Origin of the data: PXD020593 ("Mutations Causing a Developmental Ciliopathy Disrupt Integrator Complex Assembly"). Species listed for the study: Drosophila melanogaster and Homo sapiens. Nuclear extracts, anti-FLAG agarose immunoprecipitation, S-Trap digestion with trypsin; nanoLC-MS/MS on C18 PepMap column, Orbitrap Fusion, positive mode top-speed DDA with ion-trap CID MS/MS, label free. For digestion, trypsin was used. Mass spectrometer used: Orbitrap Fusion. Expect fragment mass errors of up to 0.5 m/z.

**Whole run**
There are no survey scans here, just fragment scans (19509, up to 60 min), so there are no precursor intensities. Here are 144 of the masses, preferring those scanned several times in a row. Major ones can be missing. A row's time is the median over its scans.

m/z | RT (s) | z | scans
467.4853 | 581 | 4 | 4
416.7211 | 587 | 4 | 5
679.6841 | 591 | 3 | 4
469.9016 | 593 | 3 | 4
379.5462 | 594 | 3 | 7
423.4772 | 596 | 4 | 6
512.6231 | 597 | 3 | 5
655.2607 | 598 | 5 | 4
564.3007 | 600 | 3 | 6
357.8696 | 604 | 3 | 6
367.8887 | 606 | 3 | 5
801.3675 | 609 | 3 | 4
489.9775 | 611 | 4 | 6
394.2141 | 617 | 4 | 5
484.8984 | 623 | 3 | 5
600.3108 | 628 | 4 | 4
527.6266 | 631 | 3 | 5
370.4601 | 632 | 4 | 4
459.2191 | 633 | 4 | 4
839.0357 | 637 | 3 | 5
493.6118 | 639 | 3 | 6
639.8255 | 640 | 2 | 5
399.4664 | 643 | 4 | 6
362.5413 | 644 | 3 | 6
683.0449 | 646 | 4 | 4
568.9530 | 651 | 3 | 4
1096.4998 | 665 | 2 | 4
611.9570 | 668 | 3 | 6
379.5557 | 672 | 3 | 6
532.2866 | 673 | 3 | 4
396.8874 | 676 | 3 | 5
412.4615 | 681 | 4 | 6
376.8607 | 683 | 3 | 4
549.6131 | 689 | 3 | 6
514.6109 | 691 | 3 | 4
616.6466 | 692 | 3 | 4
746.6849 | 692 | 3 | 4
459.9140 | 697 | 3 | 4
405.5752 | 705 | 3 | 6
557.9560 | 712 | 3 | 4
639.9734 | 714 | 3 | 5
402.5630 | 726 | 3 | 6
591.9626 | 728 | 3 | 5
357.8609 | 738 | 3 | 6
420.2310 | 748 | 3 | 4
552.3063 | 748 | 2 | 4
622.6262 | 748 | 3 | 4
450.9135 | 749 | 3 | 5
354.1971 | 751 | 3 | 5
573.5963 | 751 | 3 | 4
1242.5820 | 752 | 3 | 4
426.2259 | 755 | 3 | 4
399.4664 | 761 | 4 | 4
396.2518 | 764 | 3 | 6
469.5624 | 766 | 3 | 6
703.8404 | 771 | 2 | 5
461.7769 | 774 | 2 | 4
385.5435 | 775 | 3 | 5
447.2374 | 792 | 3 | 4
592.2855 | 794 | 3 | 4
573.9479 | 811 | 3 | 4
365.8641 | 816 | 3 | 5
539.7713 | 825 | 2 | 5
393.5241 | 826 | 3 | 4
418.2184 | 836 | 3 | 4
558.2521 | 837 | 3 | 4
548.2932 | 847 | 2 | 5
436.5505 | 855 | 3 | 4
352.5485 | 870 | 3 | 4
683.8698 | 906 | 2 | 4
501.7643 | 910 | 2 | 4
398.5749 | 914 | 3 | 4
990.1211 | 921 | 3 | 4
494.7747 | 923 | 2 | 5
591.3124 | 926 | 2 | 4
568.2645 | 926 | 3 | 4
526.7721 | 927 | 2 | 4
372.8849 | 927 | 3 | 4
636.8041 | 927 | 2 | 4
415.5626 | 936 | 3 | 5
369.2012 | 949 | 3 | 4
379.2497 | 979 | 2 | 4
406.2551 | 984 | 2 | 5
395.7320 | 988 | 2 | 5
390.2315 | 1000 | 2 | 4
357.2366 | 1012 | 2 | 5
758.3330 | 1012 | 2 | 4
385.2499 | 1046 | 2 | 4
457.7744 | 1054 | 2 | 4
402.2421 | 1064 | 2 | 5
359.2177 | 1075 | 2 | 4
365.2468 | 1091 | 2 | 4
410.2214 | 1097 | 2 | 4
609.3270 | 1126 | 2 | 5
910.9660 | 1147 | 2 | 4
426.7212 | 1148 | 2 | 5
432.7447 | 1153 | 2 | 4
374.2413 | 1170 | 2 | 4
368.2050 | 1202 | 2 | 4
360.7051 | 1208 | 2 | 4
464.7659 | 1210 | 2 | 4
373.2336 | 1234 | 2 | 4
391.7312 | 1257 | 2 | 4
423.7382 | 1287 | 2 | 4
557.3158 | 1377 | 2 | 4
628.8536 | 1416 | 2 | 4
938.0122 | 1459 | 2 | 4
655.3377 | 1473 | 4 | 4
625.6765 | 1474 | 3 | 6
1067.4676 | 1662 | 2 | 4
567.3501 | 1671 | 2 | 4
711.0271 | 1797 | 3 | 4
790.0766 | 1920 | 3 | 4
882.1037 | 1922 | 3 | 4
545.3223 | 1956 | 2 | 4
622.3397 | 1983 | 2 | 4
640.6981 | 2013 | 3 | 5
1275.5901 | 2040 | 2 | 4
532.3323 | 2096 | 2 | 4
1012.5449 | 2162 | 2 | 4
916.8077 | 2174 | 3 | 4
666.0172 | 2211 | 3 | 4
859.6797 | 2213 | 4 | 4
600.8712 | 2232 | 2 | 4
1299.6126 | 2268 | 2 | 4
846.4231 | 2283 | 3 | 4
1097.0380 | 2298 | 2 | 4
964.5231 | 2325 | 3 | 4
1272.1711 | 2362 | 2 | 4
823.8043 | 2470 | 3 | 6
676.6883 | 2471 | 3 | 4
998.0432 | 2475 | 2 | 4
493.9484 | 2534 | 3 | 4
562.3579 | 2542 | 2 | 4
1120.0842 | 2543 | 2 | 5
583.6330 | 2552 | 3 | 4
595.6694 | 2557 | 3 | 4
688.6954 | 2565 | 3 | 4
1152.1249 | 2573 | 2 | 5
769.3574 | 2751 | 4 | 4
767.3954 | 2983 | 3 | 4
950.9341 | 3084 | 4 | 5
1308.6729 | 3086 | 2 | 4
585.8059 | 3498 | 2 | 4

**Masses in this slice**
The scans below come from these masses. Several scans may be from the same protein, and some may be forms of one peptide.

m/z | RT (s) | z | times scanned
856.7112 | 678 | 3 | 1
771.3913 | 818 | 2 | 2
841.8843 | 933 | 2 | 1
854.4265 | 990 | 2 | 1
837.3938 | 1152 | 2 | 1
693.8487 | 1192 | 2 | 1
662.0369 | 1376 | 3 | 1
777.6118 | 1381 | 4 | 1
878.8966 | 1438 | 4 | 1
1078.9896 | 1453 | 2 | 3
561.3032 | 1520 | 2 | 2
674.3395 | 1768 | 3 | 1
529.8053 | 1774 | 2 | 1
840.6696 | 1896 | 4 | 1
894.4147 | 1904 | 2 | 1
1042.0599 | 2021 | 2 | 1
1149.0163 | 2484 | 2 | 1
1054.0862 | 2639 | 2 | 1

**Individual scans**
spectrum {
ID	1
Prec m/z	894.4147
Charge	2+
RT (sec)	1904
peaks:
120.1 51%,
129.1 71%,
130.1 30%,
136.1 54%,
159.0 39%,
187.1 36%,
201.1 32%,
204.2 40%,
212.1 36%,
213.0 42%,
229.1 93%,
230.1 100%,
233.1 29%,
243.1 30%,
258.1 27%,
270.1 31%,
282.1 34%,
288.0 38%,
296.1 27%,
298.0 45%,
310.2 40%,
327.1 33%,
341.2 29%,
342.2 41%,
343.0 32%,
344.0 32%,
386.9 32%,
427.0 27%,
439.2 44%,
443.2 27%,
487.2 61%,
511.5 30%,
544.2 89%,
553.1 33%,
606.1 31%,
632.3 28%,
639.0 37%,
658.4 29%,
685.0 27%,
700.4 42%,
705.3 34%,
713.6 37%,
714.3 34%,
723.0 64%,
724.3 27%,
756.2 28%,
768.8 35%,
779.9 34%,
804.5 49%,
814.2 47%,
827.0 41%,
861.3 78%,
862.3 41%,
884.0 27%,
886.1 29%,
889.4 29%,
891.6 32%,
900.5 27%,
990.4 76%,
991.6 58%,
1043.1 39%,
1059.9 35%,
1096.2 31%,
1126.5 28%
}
Best candidate: NDNPEDIEGFLGPWGK 0.99
Fragment assignments: 204.2 = y2 +GK | 487.2 = y4 +PW | 544.2 = y5 +G | 804.5 = y7 +FL | 861.3 = y8 +G | 990.4 = y9 +E | 723.0 = y13²⁺ | 779.9 = y14²⁺ +N | 230.1 = b2 +ND | 685.0 = b6 | 129.1 = y1-H2O | 212.1 = b2-H2O | 213.0 = b2-NH3 | 553.1 = b5-NH3 | 886.1 = parent-NH3²⁺ | 120.1 = immonium F | 159.0 = immonium W | 862.3 = y8+i

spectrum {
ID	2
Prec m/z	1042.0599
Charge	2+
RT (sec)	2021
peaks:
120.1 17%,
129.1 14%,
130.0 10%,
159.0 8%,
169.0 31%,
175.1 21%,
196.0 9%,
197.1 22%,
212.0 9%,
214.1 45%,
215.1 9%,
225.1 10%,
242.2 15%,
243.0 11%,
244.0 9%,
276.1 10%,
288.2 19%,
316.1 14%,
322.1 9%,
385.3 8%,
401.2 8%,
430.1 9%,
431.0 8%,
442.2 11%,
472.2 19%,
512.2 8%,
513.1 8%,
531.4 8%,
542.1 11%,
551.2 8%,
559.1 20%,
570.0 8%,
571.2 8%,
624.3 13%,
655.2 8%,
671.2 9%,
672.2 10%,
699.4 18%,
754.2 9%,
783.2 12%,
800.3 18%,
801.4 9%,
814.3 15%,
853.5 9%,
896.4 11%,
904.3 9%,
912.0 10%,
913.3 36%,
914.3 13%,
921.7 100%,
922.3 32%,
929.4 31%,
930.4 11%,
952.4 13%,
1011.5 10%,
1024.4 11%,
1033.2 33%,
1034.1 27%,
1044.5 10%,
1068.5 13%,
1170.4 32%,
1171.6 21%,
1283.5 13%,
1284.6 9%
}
Best candidate: QIPAFNELQLDDQVALLR 0.99
Fragment assignments: 175.1 = y1 +R | 288.2 = y2 +L | 401.2 = y3 +L | 472.2 = y4 +A | 571.2 = y5 +V | 699.4 = y6 +Q | 814.3 = y7 +D | 929.4 = y8 +D | 1170.4 = y10 +QL | 1283.5 = y11 +L | 921.7 = y16²⁺ | 242.2 = b2 +QI | 671.2 = b6 | 800.3 = b7 +E | 913.3 = b8 +L | 225.1 = b2-NH3 | 322.1 = b3-NH3 | 783.2 = b7-NH3 | 896.4 = b8-NH3 | 214.1 = a2 | 1024.4 = b9-NH3 or y9-H2O | 1033.2 = parent-H2O²⁺ | 120.1 = immonium F | 801.4 = b7+i | 914.3 = b8+i | 930.4 = y8+i | 1171.6 = y10+i | 1284.6 = y11+i

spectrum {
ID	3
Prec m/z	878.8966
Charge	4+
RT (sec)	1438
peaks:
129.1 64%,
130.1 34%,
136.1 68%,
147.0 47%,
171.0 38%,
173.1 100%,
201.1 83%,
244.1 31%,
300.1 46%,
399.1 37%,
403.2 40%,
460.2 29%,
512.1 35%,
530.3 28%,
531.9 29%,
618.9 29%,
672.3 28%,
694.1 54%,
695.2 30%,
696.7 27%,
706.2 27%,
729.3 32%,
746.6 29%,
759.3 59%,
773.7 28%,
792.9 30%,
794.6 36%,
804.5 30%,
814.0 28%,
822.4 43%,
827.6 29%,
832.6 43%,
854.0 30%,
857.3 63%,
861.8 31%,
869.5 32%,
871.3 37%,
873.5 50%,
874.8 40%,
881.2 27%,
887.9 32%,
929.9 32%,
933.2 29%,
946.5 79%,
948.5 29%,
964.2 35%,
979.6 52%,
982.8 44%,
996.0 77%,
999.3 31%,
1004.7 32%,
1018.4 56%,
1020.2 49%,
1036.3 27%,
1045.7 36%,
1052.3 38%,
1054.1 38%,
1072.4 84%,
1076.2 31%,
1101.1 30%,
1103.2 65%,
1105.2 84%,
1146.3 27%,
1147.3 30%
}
Best candidate: SIVC[+57.0215]SDTKDQEEYNEEKPLNIYYC[+57.0215]LC[+57.0215]NK 0.90
Fragment assignments: 147.0 = y1 +K | 694.1 = y5 | 857.3 = y6 +Y | 979.6 = y15²⁺ | 201.1 = b2 +SI | 300.1 = b3 +V | 460.2 = b4 +C[+57.0215] | 696.7 = b12²⁺ | 964.2 = b16²⁺ | 136.1 = immonium Y | 695.2 = y5+i

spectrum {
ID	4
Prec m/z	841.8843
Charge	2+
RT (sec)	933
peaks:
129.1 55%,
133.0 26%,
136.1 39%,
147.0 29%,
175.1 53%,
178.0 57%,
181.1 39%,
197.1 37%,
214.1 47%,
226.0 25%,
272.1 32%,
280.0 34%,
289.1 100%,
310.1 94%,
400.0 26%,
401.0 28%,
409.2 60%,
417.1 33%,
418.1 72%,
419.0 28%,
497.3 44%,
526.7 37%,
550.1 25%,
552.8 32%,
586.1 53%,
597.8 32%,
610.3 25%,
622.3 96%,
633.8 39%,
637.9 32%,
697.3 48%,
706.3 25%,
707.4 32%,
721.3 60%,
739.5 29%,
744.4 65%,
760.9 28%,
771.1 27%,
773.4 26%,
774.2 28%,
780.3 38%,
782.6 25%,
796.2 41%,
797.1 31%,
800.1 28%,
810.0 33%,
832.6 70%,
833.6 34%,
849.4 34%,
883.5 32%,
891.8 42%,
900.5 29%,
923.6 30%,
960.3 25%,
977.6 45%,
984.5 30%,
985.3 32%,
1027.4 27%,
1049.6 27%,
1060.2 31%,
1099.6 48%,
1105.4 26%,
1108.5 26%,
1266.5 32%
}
Best candidate: C[+57.0215]QEC[+57.0215]GAQQVNVVYK 0.99
Fragment assignments: 147.0 = y1 +K | 310.1 = y2 +Y | 409.2 = y3 +V | 622.3 = y5 +NV | 721.3 = y6 +V | 849.4 = y7 +Q | 977.6 = y8 +Q | 1105.4 = y10 +GA | 289.1 = b2 +C[+57.0215]Q | 418.1 = b3 +E | 706.3 = b6 +C[+57.0215]GA | 129.1 = y1-H2O | 400.0 = b3-H2O | 401.0 = b3-NH3 | 133.0 = a1 | 550.1 = a4 | 832.6 = parent-H2O²⁺ | 136.1 = immonium Y | 419.0 = b3+i

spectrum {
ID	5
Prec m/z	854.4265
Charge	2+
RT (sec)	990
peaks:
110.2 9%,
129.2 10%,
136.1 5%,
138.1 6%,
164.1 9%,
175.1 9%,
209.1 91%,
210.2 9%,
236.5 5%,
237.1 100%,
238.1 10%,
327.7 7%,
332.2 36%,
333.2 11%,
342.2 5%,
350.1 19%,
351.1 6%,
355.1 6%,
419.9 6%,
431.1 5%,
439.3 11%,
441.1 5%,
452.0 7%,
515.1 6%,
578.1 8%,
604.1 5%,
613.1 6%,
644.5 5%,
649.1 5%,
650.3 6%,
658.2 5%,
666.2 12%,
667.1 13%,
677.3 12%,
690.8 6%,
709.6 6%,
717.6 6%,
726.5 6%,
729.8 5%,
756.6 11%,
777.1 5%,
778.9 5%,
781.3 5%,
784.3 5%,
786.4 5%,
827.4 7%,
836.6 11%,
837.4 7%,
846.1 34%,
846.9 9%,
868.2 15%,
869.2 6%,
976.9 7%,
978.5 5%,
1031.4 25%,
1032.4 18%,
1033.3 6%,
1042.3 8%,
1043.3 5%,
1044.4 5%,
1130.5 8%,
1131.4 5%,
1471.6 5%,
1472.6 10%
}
Best candidate: HVINNVYSDQVTYR 0.99
Fragment assignments: 175.1 = y1 +R | 439.3 = y3 +TY | 666.2 = y5 +QV | 781.3 = y6 +D | 868.2 = y7 +S | 1031.4 = y8 +Y | 1130.5 = y9 +V | 1471.6 = y12 +INN | 237.1 = b2 +HV | 350.1 = b3 +I | 578.1 = b5 +NN | 677.3 = b6 +V | 1042.3 = b9 +YSD | 332.2 = b3-H2O | 209.1 = a2 | 136.1 = immonium Y | 351.1 = b3+i | 869.2 = y7+i | 1032.4 = y8+i | 1043.3 = b9+i | 1131.4 = y9+i

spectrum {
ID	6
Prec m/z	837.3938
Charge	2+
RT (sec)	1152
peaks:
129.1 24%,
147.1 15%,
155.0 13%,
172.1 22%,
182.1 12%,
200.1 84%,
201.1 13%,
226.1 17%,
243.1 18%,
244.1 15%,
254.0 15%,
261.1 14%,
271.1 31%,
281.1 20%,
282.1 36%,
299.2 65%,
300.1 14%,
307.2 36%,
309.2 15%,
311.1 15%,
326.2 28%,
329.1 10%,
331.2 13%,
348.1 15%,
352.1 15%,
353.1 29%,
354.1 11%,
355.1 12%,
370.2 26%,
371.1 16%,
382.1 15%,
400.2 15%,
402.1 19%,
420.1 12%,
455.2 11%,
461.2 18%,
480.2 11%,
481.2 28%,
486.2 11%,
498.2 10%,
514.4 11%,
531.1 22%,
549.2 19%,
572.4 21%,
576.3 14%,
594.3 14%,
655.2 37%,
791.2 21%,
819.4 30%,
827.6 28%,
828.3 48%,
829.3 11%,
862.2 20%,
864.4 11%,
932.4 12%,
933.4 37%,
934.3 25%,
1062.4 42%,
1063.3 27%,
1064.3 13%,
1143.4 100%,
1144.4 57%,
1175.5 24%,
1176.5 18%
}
Best candidate: AGAAMEPNINEDLSNK 0.99
Fragment assignments: 147.1 = y1 +K | 261.1 = y2 +N | 348.1 = y3 +S | 461.2 = y4 +L | 576.3 = y5 +D | 819.4 = y7 +NE | 932.4 = y8 +I | 1143.4 = y10 +PN | 572.4 = y10²⁺ | 200.1 = b3 +AGA | 271.1 = b4 +A | 402.1 = b5 +M | 531.1 = b6 +E | 331.2 = y3-NH3 | 182.1 = b3-H2O | 172.1 = a3 | 129.1 = b2 or y1-H2O | 243.1 = a4 or y2-H2O | 828.3 = parent-H2O²⁺ | 1144.4 = y10+i

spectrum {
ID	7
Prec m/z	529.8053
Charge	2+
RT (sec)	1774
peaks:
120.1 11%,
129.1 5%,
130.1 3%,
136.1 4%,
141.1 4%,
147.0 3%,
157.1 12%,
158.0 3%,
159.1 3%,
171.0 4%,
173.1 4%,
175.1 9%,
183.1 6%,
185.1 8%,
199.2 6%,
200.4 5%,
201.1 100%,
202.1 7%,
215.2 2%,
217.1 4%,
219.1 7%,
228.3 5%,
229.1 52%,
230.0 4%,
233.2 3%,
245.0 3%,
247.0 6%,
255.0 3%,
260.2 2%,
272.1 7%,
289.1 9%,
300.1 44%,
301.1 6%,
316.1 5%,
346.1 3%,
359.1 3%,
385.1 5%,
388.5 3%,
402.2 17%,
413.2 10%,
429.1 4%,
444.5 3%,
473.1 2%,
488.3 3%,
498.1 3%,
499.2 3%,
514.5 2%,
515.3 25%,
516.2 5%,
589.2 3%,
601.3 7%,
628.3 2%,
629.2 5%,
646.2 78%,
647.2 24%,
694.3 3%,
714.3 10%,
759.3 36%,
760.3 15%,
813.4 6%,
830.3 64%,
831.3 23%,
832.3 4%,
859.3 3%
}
Best candidate: DIAIMLLNR 0.99
Fragment assignments: 175.1 = y1 +R | 289.1 = y2 +N | 402.2 = y3 +L | 515.3 = y4 +L | 646.2 = y5 +M | 759.3 = y6 +I | 830.3 = y7 +A | 229.1 = b2 +DI | 300.1 = b3 +A | 413.2 = b4 +I | 157.1 = y1-H2O | 628.3 = y5-H2O | 813.4 = y7-NH3 | 201.1 = a2 | 647.2 = y5+i | 760.3 = y6+i | 831.3 = y7+i

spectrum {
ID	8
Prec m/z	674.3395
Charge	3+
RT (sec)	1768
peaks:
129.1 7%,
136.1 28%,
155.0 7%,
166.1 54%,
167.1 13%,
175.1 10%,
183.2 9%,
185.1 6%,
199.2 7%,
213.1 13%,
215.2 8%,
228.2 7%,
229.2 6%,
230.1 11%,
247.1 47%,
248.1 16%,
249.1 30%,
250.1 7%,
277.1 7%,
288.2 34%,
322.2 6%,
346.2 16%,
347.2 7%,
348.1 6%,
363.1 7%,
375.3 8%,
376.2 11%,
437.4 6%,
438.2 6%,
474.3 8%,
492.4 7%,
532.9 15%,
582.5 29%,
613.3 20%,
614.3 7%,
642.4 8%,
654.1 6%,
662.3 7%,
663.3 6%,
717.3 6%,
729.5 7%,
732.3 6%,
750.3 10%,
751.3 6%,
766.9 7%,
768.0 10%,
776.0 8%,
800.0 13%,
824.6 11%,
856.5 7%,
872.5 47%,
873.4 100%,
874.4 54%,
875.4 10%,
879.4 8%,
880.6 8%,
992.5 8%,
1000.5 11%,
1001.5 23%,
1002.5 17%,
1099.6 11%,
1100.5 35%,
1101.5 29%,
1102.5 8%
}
Best candidate: IYPDYYDVIEHPIDLR 0.99
Fragment assignments: 175.1 = y1 +R | 288.2 = y2 +L | 613.3 = y5 +PID | 750.3 = y6 +H | 879.4 = y7 +E | 992.5 = y8 +I | 766.9 = y12²⁺ | 824.6 = y13²⁺ +D | 873.4 = y14²⁺ +P | 582.5 = y14³⁺ | 277.1 = b2 +IY | 732.3 = y6-H2O | 249.1 = a2 | 346.2 = a3 | 136.1 = immonium Y | 614.3 = y5+i | 751.3 = y6+i

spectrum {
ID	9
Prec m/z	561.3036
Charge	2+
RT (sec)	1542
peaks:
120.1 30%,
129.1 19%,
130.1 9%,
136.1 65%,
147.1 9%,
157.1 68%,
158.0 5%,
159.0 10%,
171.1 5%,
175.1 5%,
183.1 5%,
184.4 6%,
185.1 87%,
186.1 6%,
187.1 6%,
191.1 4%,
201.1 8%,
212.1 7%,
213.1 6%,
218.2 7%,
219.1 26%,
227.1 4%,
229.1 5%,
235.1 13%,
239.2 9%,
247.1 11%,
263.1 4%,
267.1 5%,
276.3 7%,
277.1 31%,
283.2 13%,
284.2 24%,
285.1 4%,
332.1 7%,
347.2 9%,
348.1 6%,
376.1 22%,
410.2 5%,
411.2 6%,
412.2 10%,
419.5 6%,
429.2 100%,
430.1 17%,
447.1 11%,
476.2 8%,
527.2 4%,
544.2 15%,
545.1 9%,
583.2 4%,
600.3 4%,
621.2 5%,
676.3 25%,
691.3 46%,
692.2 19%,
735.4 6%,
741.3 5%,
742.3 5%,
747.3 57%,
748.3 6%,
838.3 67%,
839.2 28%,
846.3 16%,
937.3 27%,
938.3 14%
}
Best candidate: ALVFFDPNAK 0.99
Fragment assignments: 147.1 = y1 +K | 218.2 = y2 +A | 332.1 = y3 +N | 429.2 = y4 +P | 544.2 = y5 +D | 691.3 = y6 +F | 838.3 = y7 +F | 937.3 = y8 +V | 185.1 = b2 +AL | 284.2 = b3 +V | 129.1 = y1-H2O | 201.1 = y2-NH3 | 412.2 = y4-NH3 | 527.2 = y5-NH3 | 267.1 = b3-NH3 | 157.1 = a2 | 120.1 = immonium F | 430.1 = y4+i | 692.2 = y6+i | 839.2 = y7+i | 938.3 = y8+i

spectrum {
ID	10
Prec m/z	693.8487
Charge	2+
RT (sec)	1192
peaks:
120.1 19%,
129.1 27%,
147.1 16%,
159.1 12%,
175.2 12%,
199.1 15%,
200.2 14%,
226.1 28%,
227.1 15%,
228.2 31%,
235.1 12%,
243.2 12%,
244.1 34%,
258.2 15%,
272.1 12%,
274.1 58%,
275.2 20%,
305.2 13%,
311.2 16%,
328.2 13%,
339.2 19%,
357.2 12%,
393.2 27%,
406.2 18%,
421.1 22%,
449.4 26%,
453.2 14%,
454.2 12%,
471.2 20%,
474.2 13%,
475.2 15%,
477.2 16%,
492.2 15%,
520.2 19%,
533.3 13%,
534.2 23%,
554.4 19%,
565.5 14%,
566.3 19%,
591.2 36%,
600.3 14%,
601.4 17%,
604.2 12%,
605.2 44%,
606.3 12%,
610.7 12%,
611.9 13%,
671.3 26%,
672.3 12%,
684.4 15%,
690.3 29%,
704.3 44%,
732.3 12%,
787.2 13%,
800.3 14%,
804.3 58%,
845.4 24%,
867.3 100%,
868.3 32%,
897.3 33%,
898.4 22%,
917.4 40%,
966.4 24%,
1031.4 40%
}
Best candidate: TGDFVYVATQTGK 0.99
Fragment assignments: 147.1 = y1 +K | 305.2 = y3 +TG | 534.2 = y5 +TQ | 605.2 = y6 +A | 704.3 = y7 +V | 867.3 = y8 +Y | 966.4 = y9 +V | 159.1 = b2 +TG | 274.1 = b3 +D | 421.1 = b4 +F | 520.2 = b5 +V | 393.2 = a4 | 492.2 = a5 | 120.1 = immonium F | 606.3 = y6+i | 868.3 = y8+i

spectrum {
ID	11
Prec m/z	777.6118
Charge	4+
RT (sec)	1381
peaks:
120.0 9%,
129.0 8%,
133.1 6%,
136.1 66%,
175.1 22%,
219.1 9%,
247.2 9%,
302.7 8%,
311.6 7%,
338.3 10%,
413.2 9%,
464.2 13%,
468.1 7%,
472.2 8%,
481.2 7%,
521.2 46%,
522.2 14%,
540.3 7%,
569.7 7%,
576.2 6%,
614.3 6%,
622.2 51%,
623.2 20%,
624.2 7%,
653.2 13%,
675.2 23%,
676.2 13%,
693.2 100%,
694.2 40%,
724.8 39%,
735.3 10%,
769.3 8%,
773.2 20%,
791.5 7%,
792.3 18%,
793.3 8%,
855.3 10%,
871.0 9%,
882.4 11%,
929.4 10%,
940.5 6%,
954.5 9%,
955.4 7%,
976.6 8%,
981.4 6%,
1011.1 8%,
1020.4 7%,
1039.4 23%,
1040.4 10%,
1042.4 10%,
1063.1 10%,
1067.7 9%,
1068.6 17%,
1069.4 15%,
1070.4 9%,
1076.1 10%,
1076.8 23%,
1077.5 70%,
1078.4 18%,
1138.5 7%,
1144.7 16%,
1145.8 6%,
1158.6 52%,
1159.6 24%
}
Best candidate: VFVGHLSDVDC[+57.0215]VQFHPNSNYVATGSSDR 0.99
Fragment assignments: 175.1 = y1 +R | 464.2 = y4 +SSD | 521.2 = y5 +G | 622.2 = y6 +T | 311.6 = y6²⁺ | 693.2 = y7 +A | 792.3 = y8 +V | 247.2 = b2 +VF | 540.3 = b5 +VGH | 653.2 = b6 +L | 855.3 = b8 +SD | 954.5 = b9 +V | 871.0 = b15²⁺ | 976.6 = b17²⁺ +PN | 1158.6 = b20²⁺ +SNY | 675.2 = y7-H2O | 1138.5 = y11-H2O | 219.1 = a2 | 1069.4 = y10 or b10 | 1077.5 = y19²⁺ or b19²⁺ | 773.2 = parent-H2O⁴⁺ | 120.0 = immonium F | 136.1 = immonium Y | 623.2 = y6+i | 694.2 = y7+i | 793.3 = y8+i

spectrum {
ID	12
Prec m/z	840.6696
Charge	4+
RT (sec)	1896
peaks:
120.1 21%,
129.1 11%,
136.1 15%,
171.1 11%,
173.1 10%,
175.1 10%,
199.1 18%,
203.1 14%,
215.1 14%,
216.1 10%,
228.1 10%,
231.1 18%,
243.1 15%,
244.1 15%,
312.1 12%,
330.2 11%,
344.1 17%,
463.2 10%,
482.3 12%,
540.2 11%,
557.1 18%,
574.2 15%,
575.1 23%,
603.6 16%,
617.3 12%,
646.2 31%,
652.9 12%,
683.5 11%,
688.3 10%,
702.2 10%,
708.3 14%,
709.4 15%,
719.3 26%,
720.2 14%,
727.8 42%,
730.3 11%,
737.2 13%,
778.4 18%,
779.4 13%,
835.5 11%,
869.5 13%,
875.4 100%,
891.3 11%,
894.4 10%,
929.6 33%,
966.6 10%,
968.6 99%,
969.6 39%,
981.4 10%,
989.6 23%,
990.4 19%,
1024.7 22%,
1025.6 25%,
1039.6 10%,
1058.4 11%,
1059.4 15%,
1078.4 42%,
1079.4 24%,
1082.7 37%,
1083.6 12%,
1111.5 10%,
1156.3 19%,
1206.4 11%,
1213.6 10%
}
Best candidate: TETNQYPTNFDLPAVLHVLKPSADFGEEAR 0.99
Fragment assignments: 175.1 = y1 +R | 708.3 = y6 | 894.4 = y8 +AD | 981.4 = y9 +S | 1078.4 = y10 +P | 1206.4 = y11 +K | 778.4 = y14²⁺ +HVL | 968.6 = y18²⁺ | 646.2 = y18³⁺ | 1082.7 = y20²⁺ +DL | 1156.3 = y21²⁺ +F | 1213.6 = y22²⁺ +N | 875.4 = y24³⁺ +PT | 929.6 = y25³⁺ +Y | 231.1 = b2 +TE | 574.2 = b5 +TNQ | 737.2 = b6 +Y | 228.1 = y2-H2O | 719.3 = b6-H2O | 203.1 = a2 | 557.1 = b5-NH3 or y15³⁺ | 120.1 = immonium F | 136.1 = immonium Y | 720.2 = b6-H2O+i | 1079.4 = y10+i

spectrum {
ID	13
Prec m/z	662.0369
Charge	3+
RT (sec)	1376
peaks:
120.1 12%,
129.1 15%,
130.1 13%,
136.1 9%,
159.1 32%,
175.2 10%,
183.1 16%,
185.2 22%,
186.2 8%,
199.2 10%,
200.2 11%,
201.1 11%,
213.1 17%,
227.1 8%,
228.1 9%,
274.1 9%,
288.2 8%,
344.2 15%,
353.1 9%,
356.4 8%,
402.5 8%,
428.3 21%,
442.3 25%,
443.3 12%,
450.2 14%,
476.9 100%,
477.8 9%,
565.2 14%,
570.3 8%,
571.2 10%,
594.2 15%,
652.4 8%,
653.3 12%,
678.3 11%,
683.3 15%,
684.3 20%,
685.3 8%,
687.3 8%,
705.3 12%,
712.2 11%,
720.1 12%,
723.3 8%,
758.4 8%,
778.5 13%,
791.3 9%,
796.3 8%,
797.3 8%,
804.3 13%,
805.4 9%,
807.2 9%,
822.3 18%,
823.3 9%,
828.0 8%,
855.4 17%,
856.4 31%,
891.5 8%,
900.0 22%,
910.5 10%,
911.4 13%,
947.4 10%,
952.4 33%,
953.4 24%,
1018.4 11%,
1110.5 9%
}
Best candidate: HAQLATTVPIPPSLAQSPR 0.90
Fragment assignments: 175.2 = y1 +R | 758.4 = y7 | 855.4 = y8 +P | 428.3 = y8²⁺ | 952.4 = y9 +P | 476.9 = y9²⁺ | 450.2 = b4 | 723.3 = b7 +ATT | 822.3 = b8 +V | 565.2 = b11²⁺ +PIP | 653.3 = y6-H2O | 804.3 = b8-H2O or b16-H2O²⁺ | 823.3 = b8+i | 953.4 = y9+i

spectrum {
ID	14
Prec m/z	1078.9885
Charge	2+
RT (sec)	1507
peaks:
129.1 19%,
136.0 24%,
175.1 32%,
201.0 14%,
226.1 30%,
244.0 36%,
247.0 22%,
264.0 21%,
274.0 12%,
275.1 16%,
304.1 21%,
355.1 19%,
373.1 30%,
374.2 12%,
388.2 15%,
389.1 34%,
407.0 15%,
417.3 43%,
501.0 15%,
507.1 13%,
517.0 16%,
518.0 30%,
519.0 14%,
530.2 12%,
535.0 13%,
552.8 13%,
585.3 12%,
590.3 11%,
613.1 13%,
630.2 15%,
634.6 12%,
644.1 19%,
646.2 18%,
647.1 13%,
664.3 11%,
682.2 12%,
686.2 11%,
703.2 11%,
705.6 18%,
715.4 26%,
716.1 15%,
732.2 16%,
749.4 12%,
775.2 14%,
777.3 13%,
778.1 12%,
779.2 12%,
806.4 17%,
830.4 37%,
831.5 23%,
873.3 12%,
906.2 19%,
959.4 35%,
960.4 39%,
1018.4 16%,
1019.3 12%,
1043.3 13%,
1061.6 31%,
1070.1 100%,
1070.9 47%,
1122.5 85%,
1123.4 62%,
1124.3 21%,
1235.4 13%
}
Best candidate: QYNEEGSNIYEDANILER 0.99
Fragment assignments: 175.1 = y1 +R | 304.1 = y2 +E | 417.3 = y3 +L | 530.2 = y4 +I | 715.4 = y6 +AN | 830.4 = y7 +D | 959.4 = y8 +E | 1122.5 = y9 +Y | 1235.4 = y10 +I | 535.0 = b4 | 664.3 = b5 +E | 274.0 = b2-H2O | 275.1 = b2-NH3 | 388.2 = b3-H2O | 389.1 = b3-NH3 | 518.0 = b4-NH3 | 646.2 = b5-H2O | 703.2 = b6-H2O | 1018.4 = b9-NH3 | 264.0 = a2 | 507.1 = a4 | 1070.1 = parent-H2O²⁺ | 1070.9 = parent-NH3²⁺ | 136.0 = immonium Y | 519.0 = b4-NH3+i | 831.5 = y7+i | 1019.3 = b9-NH3+i | 1123.4 = y9+i

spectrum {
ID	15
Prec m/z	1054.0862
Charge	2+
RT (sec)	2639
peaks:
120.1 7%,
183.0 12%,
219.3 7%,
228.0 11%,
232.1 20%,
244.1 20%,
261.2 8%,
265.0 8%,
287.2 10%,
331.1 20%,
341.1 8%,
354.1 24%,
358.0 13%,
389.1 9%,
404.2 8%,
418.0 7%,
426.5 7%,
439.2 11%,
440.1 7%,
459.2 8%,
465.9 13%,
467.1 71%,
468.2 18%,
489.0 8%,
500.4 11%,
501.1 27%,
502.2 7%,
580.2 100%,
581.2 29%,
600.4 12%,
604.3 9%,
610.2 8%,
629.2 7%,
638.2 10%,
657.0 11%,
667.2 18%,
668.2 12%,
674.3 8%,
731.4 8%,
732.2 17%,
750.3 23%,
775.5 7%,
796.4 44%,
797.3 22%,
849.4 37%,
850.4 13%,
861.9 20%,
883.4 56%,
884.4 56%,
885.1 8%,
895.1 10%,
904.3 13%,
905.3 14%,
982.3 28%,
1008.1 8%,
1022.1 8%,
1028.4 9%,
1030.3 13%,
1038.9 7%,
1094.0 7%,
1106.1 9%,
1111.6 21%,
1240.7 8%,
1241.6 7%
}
Best candidate: [-17.0265]-QELLLSTVEEVSPVVGIVGR 0.99
Fragment assignments: 232.1 = y2 +GR | 331.1 = y3 +V | 501.1 = y5 +GI | 600.4 = y6 +V | 796.4 = y8 +PV | 883.4 = y9 +S | 982.3 = y10 +V | 1111.6 = y11 +E | 1240.7 = y12 +E | 354.1 = b3 +[-17.0265]-QEL | 467.1 = b4 +L | 580.2 = b5 +L | 667.2 = b6 +S | 750.3 = b7-H2O | 849.4 = b8-H2O | 439.2 = a4 | 468.2 = b4+i | 502.2 = y5+i | 581.2 = b5+i | 797.3 = y8+i | 1241.6 = y12+i

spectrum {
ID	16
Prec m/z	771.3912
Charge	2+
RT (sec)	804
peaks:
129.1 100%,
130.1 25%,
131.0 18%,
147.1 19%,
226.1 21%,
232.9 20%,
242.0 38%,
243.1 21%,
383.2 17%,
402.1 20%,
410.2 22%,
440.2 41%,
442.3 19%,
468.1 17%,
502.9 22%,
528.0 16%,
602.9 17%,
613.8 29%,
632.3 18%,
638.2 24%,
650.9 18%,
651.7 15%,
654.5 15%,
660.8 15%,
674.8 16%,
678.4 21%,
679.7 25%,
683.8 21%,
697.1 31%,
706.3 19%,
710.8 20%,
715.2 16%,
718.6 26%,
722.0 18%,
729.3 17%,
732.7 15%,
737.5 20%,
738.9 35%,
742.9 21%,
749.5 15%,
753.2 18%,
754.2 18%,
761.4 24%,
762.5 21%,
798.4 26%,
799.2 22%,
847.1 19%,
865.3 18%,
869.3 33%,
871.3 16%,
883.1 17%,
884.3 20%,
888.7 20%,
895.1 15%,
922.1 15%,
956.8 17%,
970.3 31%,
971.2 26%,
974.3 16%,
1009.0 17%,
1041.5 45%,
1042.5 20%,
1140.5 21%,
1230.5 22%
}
Best candidate: LQC[+57.0215]VATAGSHLGEAK 0.99
Fragment assignments: 147.1 = y1 +K | 798.4 = y8 | 869.3 = y9 +A | 970.3 = y10 +T | 1041.5 = y11 +A | 1140.5 = y12 +V | 650.9 = y13²⁺ +C[+57.0215] | 242.0 = b2 +LQ | 402.1 = b3 +C[+57.0215] | 129.1 = y1-H2O | 871.3 = b9-NH3 | 1042.5 = y11+i

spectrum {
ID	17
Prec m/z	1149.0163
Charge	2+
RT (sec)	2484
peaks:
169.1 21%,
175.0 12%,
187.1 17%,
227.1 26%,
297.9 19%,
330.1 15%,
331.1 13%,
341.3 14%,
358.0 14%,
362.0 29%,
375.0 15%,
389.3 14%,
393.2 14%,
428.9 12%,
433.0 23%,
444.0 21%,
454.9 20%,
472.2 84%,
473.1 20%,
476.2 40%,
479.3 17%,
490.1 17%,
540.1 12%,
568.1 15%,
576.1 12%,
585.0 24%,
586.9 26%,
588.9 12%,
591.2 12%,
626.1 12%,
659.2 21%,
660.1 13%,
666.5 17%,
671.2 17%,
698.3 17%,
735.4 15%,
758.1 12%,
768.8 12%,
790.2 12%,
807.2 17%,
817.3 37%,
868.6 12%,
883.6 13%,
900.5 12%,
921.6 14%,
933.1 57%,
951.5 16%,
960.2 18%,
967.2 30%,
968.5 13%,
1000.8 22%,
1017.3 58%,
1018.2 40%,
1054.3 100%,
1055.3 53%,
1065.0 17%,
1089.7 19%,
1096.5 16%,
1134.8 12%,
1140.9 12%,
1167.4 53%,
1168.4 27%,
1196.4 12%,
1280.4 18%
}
Best candidate: C[+39.9949]AFAPEMNLLLSC[+57.0215]SEDSTIR 0.70
Fragment assignments: 175.0 = y1 +R | 476.2 = y4 +STI | 591.2 = y5 +D | 807.2 = y7 +SE | 967.2 = y8 +C[+57.0215] | 1054.3 = y9 +S | 1167.4 = y10 +L | 1280.4 = y11 +L | 933.1 = y16²⁺ | 968.5 = y17²⁺ +A | 362.0 = b3 +C[+39.9949]AF | 433.0 = b4 +A | 659.2 = b6 +PE | 1017.3 = b9 +MNL | 790.2 = b7 or y7-NH3 | 1018.2 = b9+i | 1055.3 = y9+i | 1168.4 = y10+i

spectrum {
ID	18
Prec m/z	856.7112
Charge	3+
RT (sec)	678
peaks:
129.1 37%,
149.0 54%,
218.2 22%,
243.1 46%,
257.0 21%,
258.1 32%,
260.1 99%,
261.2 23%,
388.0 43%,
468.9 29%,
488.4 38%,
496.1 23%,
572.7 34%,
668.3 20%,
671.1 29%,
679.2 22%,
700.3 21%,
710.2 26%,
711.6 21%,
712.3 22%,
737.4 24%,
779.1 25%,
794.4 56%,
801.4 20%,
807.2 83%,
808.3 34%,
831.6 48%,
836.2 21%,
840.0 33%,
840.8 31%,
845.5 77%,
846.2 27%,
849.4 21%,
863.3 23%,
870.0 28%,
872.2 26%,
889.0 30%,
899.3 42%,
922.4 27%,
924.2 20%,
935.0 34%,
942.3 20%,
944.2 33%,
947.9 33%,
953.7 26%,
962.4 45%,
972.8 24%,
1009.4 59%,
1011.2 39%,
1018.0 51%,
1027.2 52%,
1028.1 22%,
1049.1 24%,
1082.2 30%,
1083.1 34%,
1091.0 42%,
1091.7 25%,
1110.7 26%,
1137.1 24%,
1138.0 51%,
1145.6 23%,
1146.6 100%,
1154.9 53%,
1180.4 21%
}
Best candidate: MQQEEQDQEQDKEKDEFNAAK 0.90
Fragment assignments: 218.2 = y2 +AK | 679.2 = y6 | 794.4 = y7 +D | 922.4 = y8 +K | 712.3 = y12²⁺ | 840.8 = y14²⁺ +QE | 1091.0 = y18²⁺ | 1154.9 = y19²⁺ +Q | 260.1 = b2 +MQ | 388.0 = b3 +Q | 129.1 = y1-H2O | 1082.2 = y18-H2O²⁺ | 872.2 = b7-NH3

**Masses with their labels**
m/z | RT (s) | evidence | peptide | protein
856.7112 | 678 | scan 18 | MQQEEQDQEQDKEKDEFNAAK | polybromo-RA
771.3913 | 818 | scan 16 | LQC[+57.0215]VATAGSHLGEAK | Taf5
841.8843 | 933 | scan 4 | C[+57.0215]QEC[+57.0215]GAQQVNVVYK | Top3beta
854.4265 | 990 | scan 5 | HVINNVYSDQVTYR | Top3beta
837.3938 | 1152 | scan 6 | AGAAMEPNINEDLSNK | Hnf4
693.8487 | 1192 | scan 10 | TGDFVYVATQTGK | polybromo-RA
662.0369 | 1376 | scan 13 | HAQLATTVPIPPSLAQSPR | polybromo-RA
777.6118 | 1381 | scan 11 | VFVGHLSDVDC[+57.0215]VQFHPNSNYVATGSSDR | Taf5
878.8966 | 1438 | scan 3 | SIVC[+57.0215]SDTKDQEEYNEEKPLNIYYC[+57.0215]LC[+57.0215]NK | Steep1
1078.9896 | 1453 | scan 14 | QYNEEGSNIYEDANILER | polybromo-RA
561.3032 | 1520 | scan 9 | ALVFFDPNAK | Hnf4
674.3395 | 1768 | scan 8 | IYPDYYDVIEHPIDLR | polybromo-RA
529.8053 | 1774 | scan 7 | DIAIMLLNR | Top3beta
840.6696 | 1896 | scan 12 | TETNQYPTNFDLPAVLHVLKPSADFGEEAR | Top3beta
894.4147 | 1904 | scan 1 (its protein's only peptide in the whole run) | NDNPEDIEGFLGPWGK | CDC40 (rests on one peptide)
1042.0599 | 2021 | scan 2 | QIPAFNELQLDDQVALLR | Hnf4
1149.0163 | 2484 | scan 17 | C[+39.9949]AFAPEMNLLLSC[+57.0215]SEDSTIR (uncertain) | Taf5, if the peptide is right
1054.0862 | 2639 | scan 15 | [-17.0265]-QELLLSTVEEVSPVVGIVGR | polybromo-RA

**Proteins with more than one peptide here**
- Scans 2, 6 and 9: 3 peptides of Transcription factor HNF-4 homolog (Hnf4, P49866, Drosophila melanogaster). These scans cover residues 252-267, 292-309 and 384-393 of its 704 residues.
- Scans 4, 5, 7 and 12: 4 peptides of DNA topoisomerase 3-beta (Top3beta, O96651, Drosophila melanogaster). These scans cover residues 135-148, 264-272, 335-364 and 765-778 of its 875 residues.
- Scans 8, 10, 13, 14, 15 and 18: 6 peptides of FI03643p (polybromo-RA, B7FNJ0, Drosophila melanogaster). These scans cover residues 252-267, 616-633, 919-939, 1150-1162, 1202-1221 and 1529-1547 of its 1680 residues.
- Scans 11 and 16: 2 peptides of Transcription initiation factor TFIID subunit 5 (Taf5, P49846, Drosophila melanogaster). These scans cover residues 252-266 and 529-556 of its 704 residues. Scan 17 may belong here too.